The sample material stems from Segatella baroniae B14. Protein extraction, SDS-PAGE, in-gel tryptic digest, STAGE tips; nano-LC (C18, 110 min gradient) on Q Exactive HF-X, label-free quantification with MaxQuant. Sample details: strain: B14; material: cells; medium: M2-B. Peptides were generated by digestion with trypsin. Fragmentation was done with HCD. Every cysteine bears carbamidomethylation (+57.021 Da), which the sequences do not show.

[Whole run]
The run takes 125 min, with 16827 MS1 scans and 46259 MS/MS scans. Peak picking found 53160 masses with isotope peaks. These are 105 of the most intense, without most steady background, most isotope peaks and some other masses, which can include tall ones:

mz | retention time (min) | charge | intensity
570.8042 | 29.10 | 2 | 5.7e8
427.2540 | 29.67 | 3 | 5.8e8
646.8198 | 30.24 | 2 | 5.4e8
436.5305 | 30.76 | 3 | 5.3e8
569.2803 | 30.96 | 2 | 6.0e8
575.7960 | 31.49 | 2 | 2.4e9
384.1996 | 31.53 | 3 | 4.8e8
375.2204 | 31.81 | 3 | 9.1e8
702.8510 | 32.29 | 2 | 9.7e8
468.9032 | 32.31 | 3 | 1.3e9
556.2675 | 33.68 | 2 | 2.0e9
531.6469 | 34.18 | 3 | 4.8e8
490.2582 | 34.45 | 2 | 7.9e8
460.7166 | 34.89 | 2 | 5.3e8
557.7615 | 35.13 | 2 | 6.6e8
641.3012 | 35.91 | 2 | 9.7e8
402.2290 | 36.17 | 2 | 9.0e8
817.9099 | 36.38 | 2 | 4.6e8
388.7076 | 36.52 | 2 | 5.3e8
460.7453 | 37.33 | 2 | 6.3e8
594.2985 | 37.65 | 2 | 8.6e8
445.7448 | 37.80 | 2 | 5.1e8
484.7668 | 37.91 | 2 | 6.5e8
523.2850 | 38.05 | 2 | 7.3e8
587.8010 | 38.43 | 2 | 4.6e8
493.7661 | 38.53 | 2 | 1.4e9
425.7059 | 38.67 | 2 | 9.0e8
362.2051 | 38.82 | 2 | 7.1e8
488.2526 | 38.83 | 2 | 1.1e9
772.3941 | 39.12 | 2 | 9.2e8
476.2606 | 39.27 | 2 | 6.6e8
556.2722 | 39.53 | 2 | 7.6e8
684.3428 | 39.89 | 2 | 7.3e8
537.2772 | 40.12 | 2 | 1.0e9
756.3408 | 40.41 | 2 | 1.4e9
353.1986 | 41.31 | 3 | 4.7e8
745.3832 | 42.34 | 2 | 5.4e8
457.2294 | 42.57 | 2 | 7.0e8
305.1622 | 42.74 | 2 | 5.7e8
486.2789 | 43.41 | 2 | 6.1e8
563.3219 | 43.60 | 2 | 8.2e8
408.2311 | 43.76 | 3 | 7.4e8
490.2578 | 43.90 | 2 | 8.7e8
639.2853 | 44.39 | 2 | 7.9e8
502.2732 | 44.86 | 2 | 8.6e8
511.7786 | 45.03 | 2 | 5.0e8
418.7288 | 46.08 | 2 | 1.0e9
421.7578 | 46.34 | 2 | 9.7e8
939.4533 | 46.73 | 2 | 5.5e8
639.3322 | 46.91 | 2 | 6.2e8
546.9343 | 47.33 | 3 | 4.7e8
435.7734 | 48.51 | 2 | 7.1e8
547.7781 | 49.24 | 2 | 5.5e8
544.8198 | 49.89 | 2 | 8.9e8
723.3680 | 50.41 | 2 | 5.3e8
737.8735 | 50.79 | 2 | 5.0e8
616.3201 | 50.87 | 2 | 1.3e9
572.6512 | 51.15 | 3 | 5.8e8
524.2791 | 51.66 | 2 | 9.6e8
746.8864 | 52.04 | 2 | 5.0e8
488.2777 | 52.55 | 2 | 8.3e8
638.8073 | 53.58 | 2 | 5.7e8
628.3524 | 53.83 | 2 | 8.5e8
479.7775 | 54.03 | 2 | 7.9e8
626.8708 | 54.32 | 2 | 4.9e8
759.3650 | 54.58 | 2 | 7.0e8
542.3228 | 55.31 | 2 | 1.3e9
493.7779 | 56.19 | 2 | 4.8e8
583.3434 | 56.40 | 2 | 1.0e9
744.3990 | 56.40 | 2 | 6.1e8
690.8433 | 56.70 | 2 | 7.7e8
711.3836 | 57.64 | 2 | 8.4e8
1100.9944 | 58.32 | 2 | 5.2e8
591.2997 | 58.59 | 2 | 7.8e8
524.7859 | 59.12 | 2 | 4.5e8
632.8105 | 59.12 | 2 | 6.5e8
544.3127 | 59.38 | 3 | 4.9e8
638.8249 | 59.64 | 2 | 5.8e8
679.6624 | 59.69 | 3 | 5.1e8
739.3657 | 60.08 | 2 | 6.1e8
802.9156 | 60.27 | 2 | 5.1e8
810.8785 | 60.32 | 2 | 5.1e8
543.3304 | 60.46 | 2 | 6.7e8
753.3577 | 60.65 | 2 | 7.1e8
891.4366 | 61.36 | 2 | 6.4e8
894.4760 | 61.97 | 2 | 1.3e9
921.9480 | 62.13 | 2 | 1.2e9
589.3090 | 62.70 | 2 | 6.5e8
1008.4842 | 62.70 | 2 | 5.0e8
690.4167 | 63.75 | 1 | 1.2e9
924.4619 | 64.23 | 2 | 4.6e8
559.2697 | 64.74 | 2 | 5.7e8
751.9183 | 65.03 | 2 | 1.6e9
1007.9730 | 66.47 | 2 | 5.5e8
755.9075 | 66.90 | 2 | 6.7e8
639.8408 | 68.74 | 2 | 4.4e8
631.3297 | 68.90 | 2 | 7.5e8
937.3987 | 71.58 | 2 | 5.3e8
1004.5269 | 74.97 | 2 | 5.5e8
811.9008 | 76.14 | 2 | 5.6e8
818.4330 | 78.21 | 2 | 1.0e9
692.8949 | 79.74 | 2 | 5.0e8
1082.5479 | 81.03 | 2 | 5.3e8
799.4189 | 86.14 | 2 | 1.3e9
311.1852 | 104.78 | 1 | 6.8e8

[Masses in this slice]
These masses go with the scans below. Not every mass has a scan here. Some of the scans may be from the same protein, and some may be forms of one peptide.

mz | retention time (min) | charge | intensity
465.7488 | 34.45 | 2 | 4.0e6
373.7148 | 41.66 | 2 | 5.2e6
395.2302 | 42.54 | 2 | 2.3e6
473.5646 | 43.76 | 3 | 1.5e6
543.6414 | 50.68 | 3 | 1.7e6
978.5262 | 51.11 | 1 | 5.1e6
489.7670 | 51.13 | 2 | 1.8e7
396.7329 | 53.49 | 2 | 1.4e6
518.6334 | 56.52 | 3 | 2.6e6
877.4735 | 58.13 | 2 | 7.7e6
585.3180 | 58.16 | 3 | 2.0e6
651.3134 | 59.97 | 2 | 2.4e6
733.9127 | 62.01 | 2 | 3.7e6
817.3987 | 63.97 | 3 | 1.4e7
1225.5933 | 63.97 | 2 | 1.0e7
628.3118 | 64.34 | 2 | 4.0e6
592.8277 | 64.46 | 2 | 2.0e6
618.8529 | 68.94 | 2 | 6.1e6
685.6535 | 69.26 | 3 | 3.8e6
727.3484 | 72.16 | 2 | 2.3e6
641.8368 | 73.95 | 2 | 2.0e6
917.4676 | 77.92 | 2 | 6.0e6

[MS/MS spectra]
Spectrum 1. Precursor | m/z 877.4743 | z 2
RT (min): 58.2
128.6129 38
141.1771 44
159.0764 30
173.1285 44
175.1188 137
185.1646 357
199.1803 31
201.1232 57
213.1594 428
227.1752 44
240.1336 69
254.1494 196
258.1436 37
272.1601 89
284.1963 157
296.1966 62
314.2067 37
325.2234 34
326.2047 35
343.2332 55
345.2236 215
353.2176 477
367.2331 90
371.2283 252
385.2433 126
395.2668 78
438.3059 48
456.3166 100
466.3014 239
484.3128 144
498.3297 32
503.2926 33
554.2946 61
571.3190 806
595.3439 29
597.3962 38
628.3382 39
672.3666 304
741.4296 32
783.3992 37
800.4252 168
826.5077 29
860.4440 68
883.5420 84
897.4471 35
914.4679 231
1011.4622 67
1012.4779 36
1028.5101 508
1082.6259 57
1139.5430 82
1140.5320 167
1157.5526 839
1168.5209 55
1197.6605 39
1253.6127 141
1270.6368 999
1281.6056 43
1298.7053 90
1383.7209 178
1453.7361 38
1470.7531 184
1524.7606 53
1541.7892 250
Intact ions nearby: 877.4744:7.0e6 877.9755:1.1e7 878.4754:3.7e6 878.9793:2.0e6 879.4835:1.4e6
Best hit: IVASIIENNQTPEGIR
Chance of being right: 99%
Peak identities: 175.1188 -> y1+, 345.2236 -> y3+, 571.3190 -> y5+, 672.3666 -> y6+, 800.4252 -> y7+, 914.4679 -> y8+, 1028.5101 -> y9+, 1157.5526 -> y10+, 1270.6368 -> y11+, 1383.7209 -> y12+, 1470.7531 -> y13+, 1541.7892 -> y14+, 213.1594 -> b2+, 284.1963 -> b3+, 371.2283 -> b4+, 484.3128 -> b5+, 597.3962 -> b6+, 554.2946 -> y5-NH3+, 783.3992 -> y7-NH3+, 897.4471 -> y8-NH3+, 1139.5430 -> y10-H2O+, 1140.5320 -> y10-NH3+, 1253.6127 -> y11-NH3+, 1453.7361 -> y13-NH3+, 1524.7606 -> y14-NH3+, 353.2176 -> b4-H2O+, 466.3014 -> b5-H2O+, 185.1646 -> a2+, 343.2332 -> a4+, 456.3166 -> a5+, 159.0764 -> int(AS), 173.1285 -> int(SI-CO), 199.1803 -> int(II-CO), 201.1232 -> int(SI), 227.1752 -> int(II), 240.1336 -> int(VAS-H2O), 254.1494 -> int(ASI-H2O), 258.1436 -> int(VAS), 272.1601 -> int(ASI), 296.1966 -> int(SII-H2O), 314.2067 -> int(SII), 385.2433 -> int(ASII)

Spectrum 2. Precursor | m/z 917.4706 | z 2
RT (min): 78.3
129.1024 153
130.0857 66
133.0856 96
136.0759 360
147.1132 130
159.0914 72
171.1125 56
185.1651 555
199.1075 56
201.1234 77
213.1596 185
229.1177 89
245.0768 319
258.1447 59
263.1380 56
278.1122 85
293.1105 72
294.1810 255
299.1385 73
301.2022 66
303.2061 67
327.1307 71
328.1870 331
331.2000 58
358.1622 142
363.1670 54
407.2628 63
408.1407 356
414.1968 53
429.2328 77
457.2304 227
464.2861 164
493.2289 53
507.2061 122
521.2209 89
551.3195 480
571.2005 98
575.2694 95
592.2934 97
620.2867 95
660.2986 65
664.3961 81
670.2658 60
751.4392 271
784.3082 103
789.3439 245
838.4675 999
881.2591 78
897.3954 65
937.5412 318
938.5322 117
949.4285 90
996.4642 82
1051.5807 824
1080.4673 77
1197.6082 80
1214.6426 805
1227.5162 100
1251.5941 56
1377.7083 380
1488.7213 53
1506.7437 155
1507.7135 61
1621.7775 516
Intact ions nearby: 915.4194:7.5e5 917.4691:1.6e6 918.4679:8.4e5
Best hit: VIDEYYNVSSISGIFK
Chance of being right: 99%
Peak identities: 147.1132 -> y1+, 294.1810 -> y2+, 407.2628 -> y3+, 464.2861 -> y4+, 551.3195 -> y5+, 664.3961 -> y6+, 751.4392 -> y7+, 838.4675 -> y8+, 937.5412 -> y9+, 1051.5807 -> y10+, 1214.6426 -> y11+, 1377.7083 -> y12+, 1506.7437 -> y13+, 1621.7775 -> y14+, 213.1596 -> b2+, 328.1870 -> b3+, 457.2304 -> b4+, 620.2867 -> b5+, 897.3954 -> b7+, 996.4642 -> b8+, 129.1024 -> y1-H2O+, 130.0857 -> y1-NH3+, 1197.6082 -> y11-NH3+, 1488.7213 -> y13-H2O+, 185.1651 -> a2+, 429.2328 -> a4+, 171.1125 -> int(GI), 201.1234 -> int(SI), 229.1177 -> int(ID), 245.0768 -> int(DE), 258.1447 -> int(ISG), 278.1122 -> int(YN), 358.1622 -> int(IDE), 408.1407 -> int(DEY), 521.2209 -> int(IDEY), 571.2005 -> int(DEYY), 136.0759 -> imm(Y)

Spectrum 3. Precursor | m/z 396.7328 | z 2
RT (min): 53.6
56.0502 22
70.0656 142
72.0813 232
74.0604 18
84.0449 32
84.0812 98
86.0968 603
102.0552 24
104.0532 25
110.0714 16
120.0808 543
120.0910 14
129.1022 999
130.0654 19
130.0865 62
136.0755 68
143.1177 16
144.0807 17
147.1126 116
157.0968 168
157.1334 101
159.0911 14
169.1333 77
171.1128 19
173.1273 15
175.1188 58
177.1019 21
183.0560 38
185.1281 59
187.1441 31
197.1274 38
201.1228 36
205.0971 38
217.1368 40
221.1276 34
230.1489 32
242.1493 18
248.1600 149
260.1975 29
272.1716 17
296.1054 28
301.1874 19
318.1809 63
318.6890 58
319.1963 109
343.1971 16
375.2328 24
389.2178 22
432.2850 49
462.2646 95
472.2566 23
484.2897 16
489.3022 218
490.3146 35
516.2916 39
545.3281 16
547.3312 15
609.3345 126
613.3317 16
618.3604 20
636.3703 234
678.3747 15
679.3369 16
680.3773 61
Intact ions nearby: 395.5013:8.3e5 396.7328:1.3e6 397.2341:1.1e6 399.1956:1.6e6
Best hit: GVFGLATK
Chance of being right: 95%
Alternative assignments: GVFGIATK - 5%
These differ only by I and L, which have the same mass.
Peak identities under the best match: 147.1126 -> y1+, 248.1600 -> y2+, 319.1963 -> y3+, 432.2850 -> y4+, 489.3022 -> y5+, 636.3703 -> y6+, 318.6890 -> y6++, 157.0968 -> b2+, 130.0865 -> y1-NH3+, 230.1489 -> y2-H2O+, 301.1874 -> y3-H2O+, 618.3604 -> y6-H2O+, 129.1022 -> a2+, 143.1177 -> int(GL-CO), 157.1334 -> int(LA-CO), 171.1128 -> int(GL), 177.1019 -> int(FG-CO), 185.1281 -> int(LA), 205.0971 -> int(FG), 242.1493 -> int(GLA), 318.1809 -> int(FGL), 343.1971 -> int(GLAT), 389.2178 -> int(FGLA), 72.0813 -> imm(V), 74.0604 -> imm(T), 84.0812 -> imm(K-NH3), 86.0968 -> imm(L/I), 120.0808 -> imm(F)

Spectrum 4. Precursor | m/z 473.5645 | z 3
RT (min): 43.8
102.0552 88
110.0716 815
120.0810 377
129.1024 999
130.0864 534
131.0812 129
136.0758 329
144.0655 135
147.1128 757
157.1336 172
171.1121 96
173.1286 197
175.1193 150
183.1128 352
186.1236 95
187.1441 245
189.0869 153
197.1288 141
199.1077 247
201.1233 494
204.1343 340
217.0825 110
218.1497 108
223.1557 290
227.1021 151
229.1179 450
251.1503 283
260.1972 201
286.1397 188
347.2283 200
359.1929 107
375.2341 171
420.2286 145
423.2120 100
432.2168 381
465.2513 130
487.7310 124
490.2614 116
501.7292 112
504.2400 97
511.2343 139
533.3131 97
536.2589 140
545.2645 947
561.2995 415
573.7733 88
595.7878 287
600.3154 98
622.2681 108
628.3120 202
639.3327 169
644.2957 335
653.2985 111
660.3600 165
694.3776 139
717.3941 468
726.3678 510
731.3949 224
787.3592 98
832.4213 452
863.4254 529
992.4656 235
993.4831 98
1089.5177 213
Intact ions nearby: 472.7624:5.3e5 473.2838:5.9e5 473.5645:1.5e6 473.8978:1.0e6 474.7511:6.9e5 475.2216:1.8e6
Best hit: LDTPEHSYESLK
Chance of being right: 99%
Peak identities: 147.1128 -> y1+, 260.1972 -> y2+, 347.2283 -> y3+, 639.3327 -> y5+, 726.3678 -> y6+, 863.4254 -> y7+, 432.2168 -> y7++, 992.4656 -> y8+, 1089.5177 -> y9+, 545.2645 -> y9++, 595.7878 -> y10++, 653.2985 -> y11++, 229.1179 -> b2+, 129.1024 -> y1-H2O+, 130.0864 -> y1-NH3+, 423.2120 -> y7-H2O++, 487.7310 -> y8-H2O++, 536.2589 -> y9-H2O++, 644.2957 -> y11-H2O++, 201.1233 -> a2+, 171.1121 -> int(TP-CO), 189.0869 -> int(DT-CO), 199.1077 -> int(TP), 217.0825 -> int(DT), 227.1021 -> int(PE), 102.0552 -> imm(E), 110.0716 -> imm(H), 136.0758 -> imm(Y)
Another precursor seems to contribute: IDGVADISR, charge 2, m/z 473.25; its peaks: 175.1193 -> y1+, 286.1397 -> b3+, 375.2341 -> y3+, 490.2614 -> y4+, 561.2995 -> y5+, 832.4213 -> y8+

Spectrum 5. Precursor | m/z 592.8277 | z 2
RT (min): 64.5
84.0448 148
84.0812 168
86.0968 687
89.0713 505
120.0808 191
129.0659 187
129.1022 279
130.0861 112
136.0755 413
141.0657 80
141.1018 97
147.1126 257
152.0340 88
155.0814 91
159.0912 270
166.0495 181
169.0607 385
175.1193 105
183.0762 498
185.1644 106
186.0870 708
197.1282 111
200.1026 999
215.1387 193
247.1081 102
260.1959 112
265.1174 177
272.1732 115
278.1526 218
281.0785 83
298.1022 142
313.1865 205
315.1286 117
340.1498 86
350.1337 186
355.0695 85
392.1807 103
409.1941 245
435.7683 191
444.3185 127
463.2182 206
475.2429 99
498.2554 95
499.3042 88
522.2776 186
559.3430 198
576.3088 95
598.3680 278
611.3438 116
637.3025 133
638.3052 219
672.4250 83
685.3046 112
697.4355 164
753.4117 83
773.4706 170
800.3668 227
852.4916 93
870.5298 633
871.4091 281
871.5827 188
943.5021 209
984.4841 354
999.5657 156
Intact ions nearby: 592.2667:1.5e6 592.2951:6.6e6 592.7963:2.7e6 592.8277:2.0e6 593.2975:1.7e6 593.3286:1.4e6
Best hit: GQEPTIDALLK
Chance of being right: 99%
Peak identities: 147.1126 -> y1+, 260.1959 -> y2+, 444.3185 -> y4+, 559.3430 -> y5+, 672.4250 -> y6+, 773.4706 -> y7+, 870.5298 -> y8+, 435.7683 -> y8++, 999.5657 -> y9+, 186.0870 -> b2+, 315.1286 -> b3+, 129.1022 -> y1-H2O+, 130.0861 -> y1-NH3+, 169.0607 -> b2-NH3+, 298.1022 -> b3-NH3+, 498.2554 -> int(PTIDA), 84.0448 -> imm(E-H2O), 84.0812 -> imm(K-NH3), 86.0968 -> imm(L/I)
Another precursor seems to contribute: AQLAYDLMMK, charge 2, m/z 592.30; its peaks: 200.1026 -> b2+, 278.1526 -> y2+, 313.1865 -> b3+, 409.1941 -> y3+, 522.2776 -> y4+, 637.3025 -> y5+, 800.3668 -> y6+, 984.4841 -> y8+

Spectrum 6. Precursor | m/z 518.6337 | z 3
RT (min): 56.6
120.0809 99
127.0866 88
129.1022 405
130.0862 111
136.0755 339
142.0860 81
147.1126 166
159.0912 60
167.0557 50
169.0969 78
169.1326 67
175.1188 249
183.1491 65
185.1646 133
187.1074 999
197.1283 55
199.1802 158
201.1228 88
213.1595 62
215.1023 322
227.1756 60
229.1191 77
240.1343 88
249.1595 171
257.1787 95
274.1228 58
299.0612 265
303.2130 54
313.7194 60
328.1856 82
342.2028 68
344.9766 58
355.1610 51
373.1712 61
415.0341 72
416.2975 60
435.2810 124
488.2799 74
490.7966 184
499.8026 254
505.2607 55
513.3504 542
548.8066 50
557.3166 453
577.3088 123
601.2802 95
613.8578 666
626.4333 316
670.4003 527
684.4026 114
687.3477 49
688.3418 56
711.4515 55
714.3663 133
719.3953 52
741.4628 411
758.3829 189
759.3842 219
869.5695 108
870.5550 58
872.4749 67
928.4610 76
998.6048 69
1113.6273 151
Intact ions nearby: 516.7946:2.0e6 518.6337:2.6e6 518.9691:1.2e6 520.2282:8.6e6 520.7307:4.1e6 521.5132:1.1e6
Best hit: DVILDEKDLPIKR
Chance of being right: 99%
Peak identities: 175.1188 -> y1+, 303.2130 -> y2+, 416.2975 -> y3+, 513.3504 -> y4+, 257.1787 -> y4++, 626.4333 -> y5+, 313.7194 -> y5++, 741.4628 -> y6+, 435.2810 -> y7++, 998.6048 -> y8+, 499.8026 -> y8++, 1113.6273 -> y9+, 557.3166 -> y9++, 613.8578 -> y10++, 670.4003 -> y11++, 215.1023 -> b2+, 328.1856 -> b3+, 928.4610 -> b8+, 490.7966 -> y8-H2O++, 548.8066 -> y9-NH3++, 187.1074 -> a2+, 185.1646 -> int(VI-CO), 199.1802 -> int(IL-CO), 201.1228 -> int(LD-CO), 213.1595 -> int(VI), 227.1756 -> int(IL), 229.1191 -> int(LD), 342.2028 -> int(ILD), 355.1610 -> int(DEK-H2O), 373.1712 -> int(DEK)

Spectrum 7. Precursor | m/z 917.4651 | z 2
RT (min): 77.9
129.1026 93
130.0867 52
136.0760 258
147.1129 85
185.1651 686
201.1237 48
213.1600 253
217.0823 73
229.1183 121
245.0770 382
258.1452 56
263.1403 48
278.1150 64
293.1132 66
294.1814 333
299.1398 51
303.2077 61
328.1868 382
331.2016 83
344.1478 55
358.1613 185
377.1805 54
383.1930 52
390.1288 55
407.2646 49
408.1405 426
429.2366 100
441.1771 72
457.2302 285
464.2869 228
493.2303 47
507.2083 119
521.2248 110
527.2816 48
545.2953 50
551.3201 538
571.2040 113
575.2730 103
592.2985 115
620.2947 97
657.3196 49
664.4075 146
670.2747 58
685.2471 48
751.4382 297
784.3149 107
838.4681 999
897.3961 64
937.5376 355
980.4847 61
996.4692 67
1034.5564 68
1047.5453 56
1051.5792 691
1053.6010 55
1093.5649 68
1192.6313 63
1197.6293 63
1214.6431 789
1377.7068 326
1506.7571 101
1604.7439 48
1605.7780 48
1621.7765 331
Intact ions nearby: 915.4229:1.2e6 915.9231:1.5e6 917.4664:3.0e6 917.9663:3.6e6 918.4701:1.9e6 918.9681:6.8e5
The same precursor as scan 2 and at about the same time. Shared peaks include that scan's y7+, y8+, y9+, y10+, y11+, y12+, y13+ and y14+.
Best hit: VIDEYYNVSSISGIFK
Chance of being right: 99%
Peak identities: 147.1129 -> y1+, 294.1814 -> y2+, 407.2646 -> y3+, 464.2869 -> y4+, 551.3201 -> y5+, 664.4075 -> y6+, 751.4382 -> y7+, 838.4681 -> y8+, 937.5376 -> y9+, 1051.5792 -> y10+, 1214.6431 -> y11+, 1377.7068 -> y12+, 1506.7571 -> y13+, 1621.7765 -> y14+, 213.1600 -> b2+, 328.1868 -> b3+, 457.2302 -> b4+, 620.2947 -> b5+, 897.3961 -> b7+, 996.4692 -> b8+, 129.1026 -> y1-H2O+, 130.0867 -> y1-NH3+, 1034.5564 -> y10-NH3+, 1604.7439 -> y14-NH3+, 185.1651 -> a2+, 429.2366 -> a4+, 592.2985 -> a5+, 201.1237 -> int(SI), 217.0823 -> int(DE-CO), 229.1183 -> int(ID), 245.0770 -> int(DE), 258.1452 -> int(ISG), 278.1150 -> int(YN), 293.1132 -> int(EY), 358.1613 -> int(IDE), 377.1805 -> int(YNV), 390.1288 -> int(DEY-H2O), 408.1405 -> int(DEY), 441.1771 -> int(YYN), 521.2248 -> int(IDEY), 571.2040 -> int(DEYY), 136.0760 -> imm(Y)

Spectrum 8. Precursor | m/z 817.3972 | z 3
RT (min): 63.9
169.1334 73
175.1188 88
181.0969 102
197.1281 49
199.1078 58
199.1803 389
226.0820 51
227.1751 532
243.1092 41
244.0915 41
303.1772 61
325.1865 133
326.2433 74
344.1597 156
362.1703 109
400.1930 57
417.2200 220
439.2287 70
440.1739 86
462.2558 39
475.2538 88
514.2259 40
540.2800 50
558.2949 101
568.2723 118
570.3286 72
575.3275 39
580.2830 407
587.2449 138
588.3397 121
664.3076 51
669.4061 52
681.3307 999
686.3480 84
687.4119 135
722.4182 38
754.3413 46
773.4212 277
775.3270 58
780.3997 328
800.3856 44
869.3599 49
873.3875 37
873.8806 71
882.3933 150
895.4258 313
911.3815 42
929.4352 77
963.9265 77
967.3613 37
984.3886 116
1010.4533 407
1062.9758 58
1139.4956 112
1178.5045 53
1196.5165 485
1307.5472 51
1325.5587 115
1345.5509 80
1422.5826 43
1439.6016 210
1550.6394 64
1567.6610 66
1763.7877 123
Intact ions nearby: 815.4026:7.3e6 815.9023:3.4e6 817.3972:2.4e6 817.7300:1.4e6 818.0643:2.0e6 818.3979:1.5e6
Best hit: LLVPTYPVQNEGEDDVTYNQR
Chance of being right: 99%
Peak identities: 175.1188 -> y1+, 303.1772 -> y2+, 417.2200 -> y3+, 580.2830 -> y4+, 681.3307 -> y5+, 780.3997 -> y6+, 895.4258 -> y7+, 1010.4533 -> y8+, 1139.4956 -> y9+, 1196.5165 -> y10+, 1325.5587 -> y11+, 1439.6016 -> y12+, 1567.6610 -> y13+, 1763.7877 -> y15+, 882.3933 -> y15++, 963.9265 -> y16++, 1062.9758 -> y18++, 227.1751 -> b2+, 326.2433 -> b3+, 687.4119 -> b6+, 400.1930 -> y3-NH3+, 664.3076 -> y5-NH3+, 1178.5045 -> y10-H2O+, 1307.5472 -> y11-H2O+, 1422.5826 -> y12-NH3+, 1550.6394 -> y13-NH3+, 775.3270 -> y13-H2O++, 873.3875 -> y15-H2O++, 873.8806 -> y15-NH3++, 199.1803 -> a2+, 169.1334 -> int(VP-CO), 181.0969 -> int(PT-H2O), 197.1281 -> int(VP), 199.1078 -> int(PT), 226.0820 -> int(NE-H2O), 243.1092 -> int(QN), 244.0915 -> int(NE), 325.1865 -> int(PVQ), 344.1597 -> int(PTY-H2O), 362.1703 -> int(PTY), 439.2287 -> int(PVQN), 558.2949 -> int(PTYPV), 568.2723 -> int(PVQNE), 686.3480 -> int(PTYPVQ)

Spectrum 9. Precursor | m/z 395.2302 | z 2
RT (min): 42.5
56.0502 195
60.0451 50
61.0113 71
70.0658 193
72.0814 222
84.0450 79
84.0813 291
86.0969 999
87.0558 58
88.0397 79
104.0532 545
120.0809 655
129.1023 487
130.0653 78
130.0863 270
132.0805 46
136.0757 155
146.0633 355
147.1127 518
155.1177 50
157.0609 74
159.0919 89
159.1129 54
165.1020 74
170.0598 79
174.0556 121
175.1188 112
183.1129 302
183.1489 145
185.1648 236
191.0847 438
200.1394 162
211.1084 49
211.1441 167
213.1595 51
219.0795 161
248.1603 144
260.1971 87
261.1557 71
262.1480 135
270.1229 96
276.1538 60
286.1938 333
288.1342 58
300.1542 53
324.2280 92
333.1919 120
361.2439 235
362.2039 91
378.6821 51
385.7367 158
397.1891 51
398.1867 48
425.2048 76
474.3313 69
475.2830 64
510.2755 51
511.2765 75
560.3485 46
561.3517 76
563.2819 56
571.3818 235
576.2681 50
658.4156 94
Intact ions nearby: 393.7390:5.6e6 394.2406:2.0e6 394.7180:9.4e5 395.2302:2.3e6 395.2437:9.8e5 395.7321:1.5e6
Best hit: MSPILTK
Chance of being right: 99%
Peak identities: 147.1127 -> y1+, 248.1603 -> y2+, 361.2439 -> y3+, 474.3313 -> y4+, 571.3818 -> y5+, 286.1938 -> y5++, 658.4156 -> y6+, 219.0795 -> b2+, 129.1023 -> y1-H2O+, 130.0863 -> y1-NH3+, 191.0847 -> a2+, 288.1342 -> a3+, 183.1489 -> int(PI-CO), 211.1441 -> int(PI), 324.2280 -> int(PIL), 60.0451 -> imm(S), 70.0658 -> imm(P), 84.0813 -> imm(K-NH3), 86.0969 -> imm(L/I), 104.0532 -> imm(M)

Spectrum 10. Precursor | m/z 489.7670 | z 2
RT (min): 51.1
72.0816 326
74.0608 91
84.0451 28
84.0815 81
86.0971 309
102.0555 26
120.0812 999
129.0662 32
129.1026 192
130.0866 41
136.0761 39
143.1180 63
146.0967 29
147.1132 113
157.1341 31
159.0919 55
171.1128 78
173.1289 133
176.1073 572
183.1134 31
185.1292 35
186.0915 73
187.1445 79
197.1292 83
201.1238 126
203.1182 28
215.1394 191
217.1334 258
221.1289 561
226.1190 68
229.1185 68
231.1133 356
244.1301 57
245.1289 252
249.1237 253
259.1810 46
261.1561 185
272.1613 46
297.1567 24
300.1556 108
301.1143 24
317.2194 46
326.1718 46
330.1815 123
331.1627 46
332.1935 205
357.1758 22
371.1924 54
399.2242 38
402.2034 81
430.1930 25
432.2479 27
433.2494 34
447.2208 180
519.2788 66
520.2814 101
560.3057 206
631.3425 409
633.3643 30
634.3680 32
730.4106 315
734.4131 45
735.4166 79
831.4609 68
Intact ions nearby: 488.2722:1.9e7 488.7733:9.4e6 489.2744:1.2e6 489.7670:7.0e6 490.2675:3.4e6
Best hit: FTVALDANK
Chance of being right: 99%
Peak identities: 147.1132 -> y1+, 261.1561 -> y2+, 332.1935 -> y3+, 447.2208 -> y4+, 560.3057 -> y5+, 631.3425 -> y6+, 730.4106 -> y7+, 831.4609 -> y8+, 249.1237 -> b2+, 129.1026 -> y1-H2O+, 130.0866 -> y1-NH3+, 244.1301 -> y2-NH3+, 430.1930 -> y4-NH3+, 231.1133 -> b2-H2O+, 330.1815 -> b3-H2O+, 221.1289 -> a2+, 143.1180 -> int(VA-CO), 157.1341 -> int(AL-CO), 171.1128 -> int(VA), 173.1289 -> int(TV-CO), 183.1134 -> int(TV-H2O), 185.1292 -> int(AL), 201.1238 -> int(TV), 229.1185 -> int(LD), 272.1613 -> int(TVA), 300.1556 -> int(ALD), 301.1143 -> int(DAN), 371.1924 -> int(ALDA), 399.2242 -> int(VALD), 72.0816 -> imm(V), 74.0608 -> imm(T), 84.0815 -> imm(K-NH3), 86.0971 -> imm(L/I), 120.0812 -> imm(F)

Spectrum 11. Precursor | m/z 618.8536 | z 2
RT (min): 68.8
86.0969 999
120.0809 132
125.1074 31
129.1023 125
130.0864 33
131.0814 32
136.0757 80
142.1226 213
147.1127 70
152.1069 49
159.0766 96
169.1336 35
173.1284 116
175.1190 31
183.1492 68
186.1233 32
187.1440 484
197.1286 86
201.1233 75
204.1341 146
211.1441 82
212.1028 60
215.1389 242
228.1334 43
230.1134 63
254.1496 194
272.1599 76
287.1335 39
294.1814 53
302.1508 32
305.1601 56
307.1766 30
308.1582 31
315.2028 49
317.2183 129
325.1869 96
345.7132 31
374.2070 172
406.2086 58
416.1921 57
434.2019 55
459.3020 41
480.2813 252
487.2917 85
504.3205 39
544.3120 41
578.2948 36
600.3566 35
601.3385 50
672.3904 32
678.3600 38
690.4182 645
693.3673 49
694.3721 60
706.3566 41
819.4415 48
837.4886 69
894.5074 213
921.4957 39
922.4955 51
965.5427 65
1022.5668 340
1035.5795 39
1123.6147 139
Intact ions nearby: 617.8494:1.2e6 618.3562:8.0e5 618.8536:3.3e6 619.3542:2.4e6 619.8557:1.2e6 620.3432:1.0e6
Best hit: ITGAGFPIYLGK
Chance of being right: 99%
Peak identities: 147.1127 -> y1+, 204.1341 -> y2+, 317.2183 -> y3+, 480.2813 -> y4+, 690.4182 -> y6+, 345.7132 -> y6++, 837.4886 -> y7+, 894.5074 -> y8+, 965.5427 -> y9+, 1022.5668 -> y10+, 1123.6147 -> y11+, 215.1389 -> b2+, 272.1599 -> b3+, 129.1023 -> y1-H2O+, 130.0864 -> y1-NH3+, 186.1233 -> y2-H2O+, 197.1286 -> b2-H2O+, 254.1496 -> b3-H2O+, 325.1869 -> b4-H2O+, 187.1440 -> a2+, 131.0814 -> int(TG-CO), 159.0766 -> int(TG), 183.1492 -> int(PI-CO), 211.1441 -> int(PI), 212.1028 -> int(TGA-H2O), 230.1134 -> int(TGA), 287.1335 -> int(TGAG), 302.1508 -> int(GFP), 374.2070 -> int(PIY), 487.2917 -> int(PIYL), 544.3120 -> int(PIYLG), 86.0969 -> imm(L/I), 120.0809 -> imm(F), 136.0757 -> imm(Y)

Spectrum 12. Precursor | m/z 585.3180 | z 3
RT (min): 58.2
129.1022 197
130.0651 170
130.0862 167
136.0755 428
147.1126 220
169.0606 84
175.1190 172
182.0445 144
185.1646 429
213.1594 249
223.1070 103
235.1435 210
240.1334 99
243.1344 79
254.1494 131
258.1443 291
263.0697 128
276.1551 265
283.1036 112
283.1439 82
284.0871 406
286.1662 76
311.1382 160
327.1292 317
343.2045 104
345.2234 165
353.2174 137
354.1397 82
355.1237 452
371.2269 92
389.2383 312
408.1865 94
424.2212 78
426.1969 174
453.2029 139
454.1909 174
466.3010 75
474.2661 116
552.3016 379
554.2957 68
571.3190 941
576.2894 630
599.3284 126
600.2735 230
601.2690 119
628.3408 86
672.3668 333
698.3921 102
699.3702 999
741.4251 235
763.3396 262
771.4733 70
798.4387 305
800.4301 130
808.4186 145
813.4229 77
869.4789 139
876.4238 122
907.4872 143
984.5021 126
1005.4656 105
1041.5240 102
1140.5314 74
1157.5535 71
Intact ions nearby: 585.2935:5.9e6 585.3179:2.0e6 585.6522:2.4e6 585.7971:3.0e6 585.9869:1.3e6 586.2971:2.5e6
Same neutral mass as scan 1, at another charge and at about the same time. Shared peaks include that scan's b2+, b4+, y1+, y3+, y5+, y6+, y7+ and y10+.
Best hit: IVASIIENNQTPEGIR
Chance of being right: 99%
Peak identities: 175.1190 -> y1+, 345.2234 -> y3+, 474.2661 -> y4+, 571.3190 -> y5+, 286.1662 -> y5++, 672.3668 -> y6+, 800.4301 -> y7+, 1157.5535 -> y10+, 213.1594 -> b2+, 371.2269 -> b4+, 554.2957 -> y5-NH3+, 1140.5314 -> y10-NH3+, 353.2174 -> b4-H2O+, 466.3010 -> b5-H2O+, 185.1646 -> a2+, 240.1334 -> int(VAS-H2O), 258.1443 -> int(VAS)
Another precursor seems to contribute: QGDAVFYLEK, charge 2, m/z 585.30; its peaks: 147.1126 -> y1+, 276.1551 -> y2+, 389.2383 -> y3+, 552.3016 -> y4+, 699.3702 -> y5+, 798.4387 -> y6+, 869.4789 -> y7+, 984.5021 -> y8+, 1041.5240 -> y9+

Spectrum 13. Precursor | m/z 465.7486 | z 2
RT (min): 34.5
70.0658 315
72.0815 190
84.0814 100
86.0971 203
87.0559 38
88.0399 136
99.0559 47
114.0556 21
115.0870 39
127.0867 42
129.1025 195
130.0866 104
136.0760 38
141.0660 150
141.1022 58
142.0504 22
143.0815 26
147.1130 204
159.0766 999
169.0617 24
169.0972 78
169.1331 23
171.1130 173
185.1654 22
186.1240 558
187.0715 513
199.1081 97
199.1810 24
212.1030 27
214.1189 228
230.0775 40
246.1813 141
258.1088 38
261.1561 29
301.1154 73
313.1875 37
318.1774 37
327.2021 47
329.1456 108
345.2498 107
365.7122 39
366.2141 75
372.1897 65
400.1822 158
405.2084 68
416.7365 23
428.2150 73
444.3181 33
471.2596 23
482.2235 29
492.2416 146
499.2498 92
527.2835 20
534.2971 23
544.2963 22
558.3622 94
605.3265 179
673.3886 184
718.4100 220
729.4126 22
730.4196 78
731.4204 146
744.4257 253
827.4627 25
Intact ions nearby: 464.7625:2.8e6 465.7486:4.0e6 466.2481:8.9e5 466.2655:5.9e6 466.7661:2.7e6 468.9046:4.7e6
Best hit: DAADNVVVK
Chance of being right: 99%
Peak identities: 147.1130 -> y1+, 246.1813 -> y2+, 345.2498 -> y3+, 444.3181 -> y4+, 558.3622 -> y5+, 673.3886 -> y6+, 744.4257 -> y7+, 187.0715 -> b2+, 258.1088 -> b3+, 129.1025 -> y1-H2O+, 130.0866 -> y1-NH3+, 169.0617 -> b2-H2O+, 88.0399 -> a1+, 159.0766 -> a2+, 115.0870 -> int(AA-CO), 143.0815 -> int(AA), 230.0775 -> int(DN), 301.1154 -> int(ADN), 313.1875 -> int(NVV), 329.1456 -> int(DNV), 400.1822 -> int(ADNV), 428.2150 -> int(DNVV), 72.0815 -> imm(V), 84.0814 -> imm(K-NH3), 87.0559 -> imm(N)
Another precursor seems to contribute: NVILSSGNK, charge 2, m/z 466.26; its peaks: 214.1189 -> b2+, 261.1561 -> y2+, 318.1774 -> y3+, 327.2021 -> b3+, 405.2084 -> y4+, 492.2416 -> y5+, 605.3265 -> y6+, 718.4100 -> y7+

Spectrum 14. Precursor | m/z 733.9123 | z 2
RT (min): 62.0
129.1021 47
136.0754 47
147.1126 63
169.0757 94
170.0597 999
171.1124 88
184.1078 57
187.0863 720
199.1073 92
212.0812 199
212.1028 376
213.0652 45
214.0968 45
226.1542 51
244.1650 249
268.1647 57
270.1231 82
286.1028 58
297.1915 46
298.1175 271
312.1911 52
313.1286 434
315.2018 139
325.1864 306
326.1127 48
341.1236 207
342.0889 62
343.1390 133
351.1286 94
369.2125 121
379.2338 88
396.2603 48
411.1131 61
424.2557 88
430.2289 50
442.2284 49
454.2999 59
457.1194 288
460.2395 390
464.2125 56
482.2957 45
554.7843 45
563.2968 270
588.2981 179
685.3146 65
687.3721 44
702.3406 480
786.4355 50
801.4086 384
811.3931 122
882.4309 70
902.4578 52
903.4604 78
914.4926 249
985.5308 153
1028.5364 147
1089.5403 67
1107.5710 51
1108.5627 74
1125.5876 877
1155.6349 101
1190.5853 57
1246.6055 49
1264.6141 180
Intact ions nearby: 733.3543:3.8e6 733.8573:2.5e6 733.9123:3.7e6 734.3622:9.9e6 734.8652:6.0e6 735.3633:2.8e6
Best hit: TPLGIAQVNIPTDK
Chance of being right: 90%
Peak identities: 147.1126 -> y1+, 460.2395 -> y4+, 687.3721 -> y6+, 786.4355 -> y7+, 914.4926 -> y8+, 985.5308 -> y9+, 1155.6349 -> y11+, 199.1073 -> b2+, 312.1911 -> b3+, 369.2125 -> b4+, 482.2957 -> b5+, 129.1021 -> y1-H2O+, 442.2284 -> y4-H2O+, 171.1124 -> a2+, 454.2999 -> a5+

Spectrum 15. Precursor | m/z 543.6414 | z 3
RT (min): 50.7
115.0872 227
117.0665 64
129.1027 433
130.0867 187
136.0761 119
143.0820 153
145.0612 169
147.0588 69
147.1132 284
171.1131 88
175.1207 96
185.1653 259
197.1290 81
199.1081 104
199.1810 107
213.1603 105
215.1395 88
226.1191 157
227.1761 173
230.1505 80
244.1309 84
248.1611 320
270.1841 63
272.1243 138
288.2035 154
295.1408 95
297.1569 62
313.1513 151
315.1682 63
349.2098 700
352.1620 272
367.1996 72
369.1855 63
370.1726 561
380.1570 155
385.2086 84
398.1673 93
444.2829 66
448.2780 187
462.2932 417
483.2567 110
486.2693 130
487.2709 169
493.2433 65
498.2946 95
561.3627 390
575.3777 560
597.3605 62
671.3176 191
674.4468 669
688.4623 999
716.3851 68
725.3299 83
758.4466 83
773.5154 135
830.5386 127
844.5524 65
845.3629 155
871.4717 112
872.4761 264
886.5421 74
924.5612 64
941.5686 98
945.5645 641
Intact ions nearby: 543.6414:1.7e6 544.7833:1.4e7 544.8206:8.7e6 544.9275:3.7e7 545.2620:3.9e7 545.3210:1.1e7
Best hit: KDEANAIKEQVAALK selected as M+1
Chance of being right: 50%
Peak identities: 147.1132 -> y1+, 758.4466 -> y7+, 886.5421 -> y8+, 244.1309 -> b2+, 129.1027 -> y1-H2O+, 130.0867 -> y1-NH3+, 226.1191 -> b2-H2O+

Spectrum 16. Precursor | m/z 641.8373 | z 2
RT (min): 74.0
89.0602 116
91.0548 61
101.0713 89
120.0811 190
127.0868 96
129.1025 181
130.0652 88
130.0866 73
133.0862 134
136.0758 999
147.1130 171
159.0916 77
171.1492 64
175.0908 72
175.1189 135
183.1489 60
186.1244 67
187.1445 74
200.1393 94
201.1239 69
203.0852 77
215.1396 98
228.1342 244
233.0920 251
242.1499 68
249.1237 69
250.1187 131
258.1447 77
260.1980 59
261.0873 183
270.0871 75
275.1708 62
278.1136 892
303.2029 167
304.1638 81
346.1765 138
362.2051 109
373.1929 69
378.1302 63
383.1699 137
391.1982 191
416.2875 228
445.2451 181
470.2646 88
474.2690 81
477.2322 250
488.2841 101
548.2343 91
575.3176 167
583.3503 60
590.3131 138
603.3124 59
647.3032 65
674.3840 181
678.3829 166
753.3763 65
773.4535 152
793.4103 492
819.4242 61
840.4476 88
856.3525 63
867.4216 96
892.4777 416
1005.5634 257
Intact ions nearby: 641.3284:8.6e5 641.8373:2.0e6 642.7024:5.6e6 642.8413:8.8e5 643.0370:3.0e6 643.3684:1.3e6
Best hit: YNLVDFDLGVK
Chance of being right: 99%
Peak identities: 147.1130 -> y1+, 303.2029 -> y3+, 416.2875 -> y4+, 678.3829 -> y6+, 793.4103 -> y7+, 892.4777 -> y8+, 1005.5634 -> y9+, 278.1136 -> b2+, 391.1982 -> b3+, 129.1025 -> y1-H2O+, 130.0866 -> y1-NH3+, 261.0873 -> b2-NH3+, 250.1187 -> a2+, 200.1393 -> int(NL-CO), 228.1342 -> int(NL), 378.1302 -> int(DFD), 120.0811 -> imm(F), 136.0758 -> imm(Y)
Another precursor seems to contribute: LTPTSLALQEVVVTAQQK, charge 3, m/z 642.70; its peaks: 215.1396 -> b2+, 275.1708 -> y2+, 474.2690 -> y4+, 575.3176 -> y5+, 674.3840 -> y6+, 773.4535 -> y7+

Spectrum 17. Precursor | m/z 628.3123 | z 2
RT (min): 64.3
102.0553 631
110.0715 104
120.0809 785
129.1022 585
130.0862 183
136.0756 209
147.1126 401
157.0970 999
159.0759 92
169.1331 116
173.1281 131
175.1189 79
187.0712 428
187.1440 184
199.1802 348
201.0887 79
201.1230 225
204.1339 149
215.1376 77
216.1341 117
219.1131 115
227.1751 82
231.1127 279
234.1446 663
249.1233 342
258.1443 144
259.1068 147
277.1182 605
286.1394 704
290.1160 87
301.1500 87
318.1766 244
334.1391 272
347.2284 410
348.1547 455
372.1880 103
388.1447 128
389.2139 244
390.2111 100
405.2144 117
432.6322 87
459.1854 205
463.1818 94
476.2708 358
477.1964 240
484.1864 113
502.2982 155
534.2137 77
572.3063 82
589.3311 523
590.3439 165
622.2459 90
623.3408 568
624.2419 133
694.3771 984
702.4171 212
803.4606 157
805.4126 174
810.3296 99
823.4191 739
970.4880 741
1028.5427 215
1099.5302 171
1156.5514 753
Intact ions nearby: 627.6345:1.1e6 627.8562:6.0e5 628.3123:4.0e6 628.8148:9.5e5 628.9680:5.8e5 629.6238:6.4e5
Best hit: VGEFEAFEISK
Chance of being right: 99%
Peak identities: 147.1126 -> y1+, 234.1446 -> y2+, 347.2284 -> y3+, 476.2708 -> y4+, 623.3408 -> y5+, 694.3771 -> y6+, 823.4191 -> y7+, 970.4880 -> y8+, 1099.5302 -> y9+, 1156.5514 -> y10+, 157.0970 -> b2+, 286.1394 -> b3+, 130.0862 -> y1-NH3+, 216.1341 -> y2-H2O+, 805.4126 -> y7-H2O+, 129.1022 -> a2+, 258.1443 -> a3+, 159.0759 -> int(GE-CO), 173.1281 -> int(IS-CO), 187.0712 -> int(GE), 201.0887 -> int(EA), 201.1230 -> int(IS), 219.1131 -> int(AF), 249.1233 -> int(EF-CO), 259.1068 -> int(EF-H2O), 277.1182 -> int(EF), 334.1391 -> int(GEF), 348.1547 -> int(FEA), 463.1818 -> int(GEFE), 477.1964 -> int(EFEA), 102.0553 -> imm(E), 120.0809 -> imm(F)

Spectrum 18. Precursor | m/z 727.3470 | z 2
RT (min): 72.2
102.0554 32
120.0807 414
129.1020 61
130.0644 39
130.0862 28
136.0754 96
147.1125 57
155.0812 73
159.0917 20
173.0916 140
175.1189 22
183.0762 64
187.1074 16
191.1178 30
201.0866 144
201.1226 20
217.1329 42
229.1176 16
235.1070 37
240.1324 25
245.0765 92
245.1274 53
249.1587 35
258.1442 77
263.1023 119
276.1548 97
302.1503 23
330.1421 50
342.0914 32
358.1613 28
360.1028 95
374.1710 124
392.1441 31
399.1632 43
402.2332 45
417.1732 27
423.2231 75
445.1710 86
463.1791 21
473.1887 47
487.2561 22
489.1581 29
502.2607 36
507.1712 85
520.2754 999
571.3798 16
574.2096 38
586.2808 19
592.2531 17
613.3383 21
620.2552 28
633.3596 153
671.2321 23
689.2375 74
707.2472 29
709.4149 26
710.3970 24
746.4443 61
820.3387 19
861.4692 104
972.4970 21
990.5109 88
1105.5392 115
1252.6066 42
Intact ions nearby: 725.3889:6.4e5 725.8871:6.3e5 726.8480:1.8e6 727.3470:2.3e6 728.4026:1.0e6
Best hit: EAFDEDIIPFEK selected as M+1
Chance of being right: 99%
Peak identities: 147.1125 -> y1+, 276.1548 -> y2+, 423.2231 -> y3+, 520.2754 -> y4+, 633.3596 -> y5+, 746.4443 -> y6+, 861.4692 -> y7+, 990.5109 -> y8+, 1105.5392 -> y9+, 1252.6066 -> y10+, 201.0866 -> b2+, 463.1791 -> b4+, 707.2472 -> b6+, 820.3387 -> b7+, 129.1020 -> y1-H2O+, 130.0862 -> y1-NH3+, 258.1442 -> y2-H2O+, 502.2607 -> y4-H2O+, 972.4970 -> y8-H2O+, 183.0762 -> b2-H2O+, 330.1421 -> b3-H2O+, 445.1710 -> b4-H2O+, 574.2096 -> b5-H2O+, 689.2375 -> b6-H2O+, 102.0554 -> a1+, 173.0916 -> a2+, 201.1226 -> int(DI-CO), 217.1329 -> int(PF-CO), 229.1176 -> int(DI), 235.1070 -> int(FD-CO), 245.0765 -> int(DE), 245.1274 -> int(PF), 263.1023 -> int(FD), 342.0914 -> int(DED-H2O), 358.1613 -> int(EDI), 360.1028 -> int(DED), 374.1710 -> int(PFE), 392.1441 -> int(FDE), 473.1887 -> int(DEDI), 487.2561 -> int(IPFE), 507.1712 -> int(FDED), 120.0807 -> imm(F)

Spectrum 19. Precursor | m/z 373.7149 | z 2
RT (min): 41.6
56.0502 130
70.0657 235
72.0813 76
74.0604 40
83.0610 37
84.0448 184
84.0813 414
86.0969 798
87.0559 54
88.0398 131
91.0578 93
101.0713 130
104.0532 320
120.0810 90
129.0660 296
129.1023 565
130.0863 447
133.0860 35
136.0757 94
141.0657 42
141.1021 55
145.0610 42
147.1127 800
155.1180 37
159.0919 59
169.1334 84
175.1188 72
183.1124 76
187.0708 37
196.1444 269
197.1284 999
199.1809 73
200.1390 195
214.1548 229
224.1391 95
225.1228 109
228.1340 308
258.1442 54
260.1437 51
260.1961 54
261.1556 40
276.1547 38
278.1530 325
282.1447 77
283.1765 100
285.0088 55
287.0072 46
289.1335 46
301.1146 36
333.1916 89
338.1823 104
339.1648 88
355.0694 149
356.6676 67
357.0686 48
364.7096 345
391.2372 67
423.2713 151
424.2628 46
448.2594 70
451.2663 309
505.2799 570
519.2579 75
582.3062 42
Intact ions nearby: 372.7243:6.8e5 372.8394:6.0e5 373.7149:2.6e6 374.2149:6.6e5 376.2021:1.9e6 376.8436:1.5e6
Best hit: QIGGLMK
Chance of being right: 99%
Peak identities: 147.1127 -> y1+, 278.1530 -> y2+, 391.2372 -> y3+, 448.2594 -> y4+, 505.2799 -> y5+, 129.1023 -> y1-H2O+, 130.0863 -> y1-NH3+, 260.1437 -> y2-H2O+, 224.1391 -> b2-H2O+, 225.1228 -> b2-NH3+, 282.1447 -> b3-NH3+, 338.1823 -> b4-H2O+, 339.1648 -> b4-NH3+, 451.2663 -> b5-H2O+, 582.3062 -> b6-H2O+, 101.0713 -> a1+, 214.1548 -> a2+, 364.7096 -> prec-H2O++, 228.1340 -> int(IGG), 84.0448 -> imm(Q-NH3), 84.0813 -> imm(K-NH3), 86.0969 -> imm(L/I), 104.0532 -> imm(M)

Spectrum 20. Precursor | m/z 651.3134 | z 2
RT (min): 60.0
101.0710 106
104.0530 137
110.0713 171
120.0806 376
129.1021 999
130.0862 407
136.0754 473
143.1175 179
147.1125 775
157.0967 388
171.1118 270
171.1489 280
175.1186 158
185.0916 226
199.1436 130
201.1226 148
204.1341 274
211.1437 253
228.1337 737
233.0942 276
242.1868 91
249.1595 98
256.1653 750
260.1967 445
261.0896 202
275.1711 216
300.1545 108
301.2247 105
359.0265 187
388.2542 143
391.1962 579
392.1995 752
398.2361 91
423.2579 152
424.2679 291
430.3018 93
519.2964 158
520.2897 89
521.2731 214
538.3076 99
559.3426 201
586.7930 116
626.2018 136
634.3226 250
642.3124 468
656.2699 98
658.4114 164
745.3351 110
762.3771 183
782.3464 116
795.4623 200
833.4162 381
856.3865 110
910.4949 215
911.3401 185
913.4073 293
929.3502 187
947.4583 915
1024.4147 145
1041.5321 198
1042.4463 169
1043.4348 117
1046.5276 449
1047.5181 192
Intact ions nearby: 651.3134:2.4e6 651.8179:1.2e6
Best hit: EMMDHVEGLLK
Chance of being right: 99%
Peak identities: 147.1125 -> y1+, 260.1967 -> y2+, 430.3018 -> y4+, 559.3426 -> y5+, 658.4114 -> y6+, 795.4623 -> y7+, 398.2361 -> y7++, 910.4949 -> y8+, 1041.5321 -> y9+, 521.2731 -> y9++, 586.7930 -> y10++, 261.0896 -> b2+, 929.3502 -> b8+, 129.1021 -> y1-H2O+, 130.0862 -> y1-NH3+, 242.1868 -> y2-H2O+, 626.2018 -> b5-H2O+, 911.3401 -> b8-H2O+, 1024.4147 -> b9-H2O+, 233.0942 -> a2+, 642.3124 -> prec-H2O++, 300.1545 -> int(EGL), 104.0530 -> imm(M), 110.0713 -> imm(H)
Another precursor seems to contribute: GVVVNAQDMLAGK, charge 2, m/z 651.35; its peaks: 157.0967 -> b2+, 204.1341 -> y2+, 256.1653 -> b3+, 275.1711 -> y3+, 388.2542 -> y4+, 519.2964 -> y5+, 634.3226 -> y6+, 762.3771 -> y7+, 833.4162 -> y8+, 947.4583 -> y9+, 1046.5276 -> y10+

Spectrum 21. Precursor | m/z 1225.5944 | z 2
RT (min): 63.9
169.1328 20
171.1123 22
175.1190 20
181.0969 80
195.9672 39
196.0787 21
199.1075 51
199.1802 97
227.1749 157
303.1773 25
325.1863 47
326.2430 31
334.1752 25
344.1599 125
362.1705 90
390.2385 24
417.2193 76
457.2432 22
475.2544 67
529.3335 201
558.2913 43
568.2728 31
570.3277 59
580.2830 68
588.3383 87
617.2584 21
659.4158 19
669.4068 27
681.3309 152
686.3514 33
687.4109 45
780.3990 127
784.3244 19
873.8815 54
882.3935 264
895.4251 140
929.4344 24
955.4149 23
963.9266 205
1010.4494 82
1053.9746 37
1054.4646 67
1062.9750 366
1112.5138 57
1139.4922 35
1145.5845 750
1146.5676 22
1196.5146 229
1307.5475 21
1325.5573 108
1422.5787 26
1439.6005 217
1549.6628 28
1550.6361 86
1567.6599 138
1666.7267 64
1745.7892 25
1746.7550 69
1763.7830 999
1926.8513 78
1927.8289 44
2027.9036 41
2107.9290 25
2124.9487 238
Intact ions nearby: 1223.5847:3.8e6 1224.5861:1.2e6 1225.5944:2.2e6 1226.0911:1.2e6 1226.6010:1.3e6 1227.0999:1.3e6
The same neutral mass as scan 8, at another charge and at about the same time. Recurring here: that scan's y10+, y11+, y12+, y13+, y15+, y15++, y16++ and y18++.
Best hit: LLVPTYPVQNEGEDDVTYNQR
Chance of being right: 99%
Peak identities: 175.1190 -> y1+, 303.1773 -> y2+, 417.2193 -> y3+, 580.2830 -> y4+, 681.3309 -> y5+, 780.3990 -> y6+, 895.4251 -> y7+, 1010.4494 -> y8+, 1139.4922 -> y9+, 1196.5146 -> y10+, 1325.5573 -> y11+, 1439.6005 -> y12+, 1567.6599 -> y13+, 1666.7267 -> y14+, 1763.7830 -> y15+, 882.3935 -> y15++, 1926.8513 -> y16+, 963.9266 -> y16++, 2027.9036 -> y17+, 2124.9487 -> y18+, 1062.9750 -> y18++, 1112.5138 -> y19++, 227.1749 -> b2+, 326.2430 -> b3+, 687.4109 -> b6+, 1307.5475 -> y11-H2O+, 1422.5787 -> y12-NH3+, 1550.6361 -> y13-NH3+, 1746.7550 -> y15-NH3+, 873.8815 -> y15-NH3++, 955.4149 -> y16-NH3++, 2107.9290 -> y18-NH3+, 1053.9746 -> y18-H2O++, 1054.4646 -> y18-NH3++, 199.1802 -> a2+, 659.4158 -> a6+, 171.1123 -> int(PT-CO), 181.0969 -> int(PT-H2O), 199.1075 -> int(PT), 325.1863 -> int(PVQ), 344.1599 -> int(PTY-H2O), 362.1705 -> int(PTY), 558.2913 -> int(PTYPV), 568.2728 -> int(PVQNE), 686.3514 -> int(PTYPVQ)

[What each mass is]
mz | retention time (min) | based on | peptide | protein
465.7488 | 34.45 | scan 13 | DAADNVVVK | serS
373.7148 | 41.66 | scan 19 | QIGGLMK | serS
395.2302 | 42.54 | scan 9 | MSPILTK | dcp
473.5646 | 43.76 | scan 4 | LDTPEHSYESLK | serS
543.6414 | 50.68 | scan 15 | KDEANAIKEQVAALK selected as M+1 (only a guess) | serS, if the peptide is right
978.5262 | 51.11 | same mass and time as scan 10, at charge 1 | FTVALDANK | Uncharacterized protein (D8DZY2)
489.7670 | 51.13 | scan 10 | FTVALDANK | Uncharacterized protein (D8DZY2)
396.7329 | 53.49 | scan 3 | GVFGLATK | dcp
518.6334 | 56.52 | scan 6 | DVILDEKDLPIKR | serS
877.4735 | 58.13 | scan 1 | IVASIIENNQTPEGIR | serS
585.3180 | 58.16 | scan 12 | IVASIIENNQTPEGIR | serS
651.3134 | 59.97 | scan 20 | EMMDHVEGLLK | serS
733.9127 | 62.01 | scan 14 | TPLGIAQVNIPTDK | upp
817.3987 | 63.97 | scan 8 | LLVPTYPVQNEGEDDVTYNQR | Uncharacterized protein (D8DZY2)
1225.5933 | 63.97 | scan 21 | LLVPTYPVQNEGEDDVTYNQR | Uncharacterized protein (D8DZY2)
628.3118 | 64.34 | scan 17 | VGEFEAFEISK | upp
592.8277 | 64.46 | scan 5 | GQEPTIDALLK | dcp
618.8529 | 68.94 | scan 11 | ITGAGFPIYLGK | serS
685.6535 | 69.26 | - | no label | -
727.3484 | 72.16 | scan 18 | EAFDEDIIPFEK selected as M+1 | dcp
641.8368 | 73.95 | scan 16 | YNLVDFDLGVK | serS
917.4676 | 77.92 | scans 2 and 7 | VIDEYYNVSSISGIFK | Uncharacterized protein (D8DZY2)

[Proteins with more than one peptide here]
- Scans 1, 4, 6, 11, 12, 13, 16, 19 and 20: 8 peptides of Serine--tRNA ligase (serS, D8DYJ2, Segatella baroniae). These scans cover residues 60-66, 121-129, 151-173, 245-257, 292-314 and 395-410 of its 430 residues. Scan 15 may belong here too.
- Scans 2, 7, 8, 10 and 21: 3 peptides of Uncharacterized protein (PBR_0479, D8DZY2, Segatella baroniae). These scans cover residues 246-291 of its 388 residues.
- Scans 3, 5, 9 and 18: 4 peptides of Peptidyl-dipeptidase Dcp (dcp, D8DTB9, Segatella baroniae). These scans cover residues 108-114, 379-386, 579-590 and 676-686 of its 693 residues.
- Scans 14 and 17: 2 peptides of Uracil phosphoribosyltransferase (upp, D8DZS5, Segatella baroniae). These scans cover residues 39-49 and 60-73 of its 219 residues.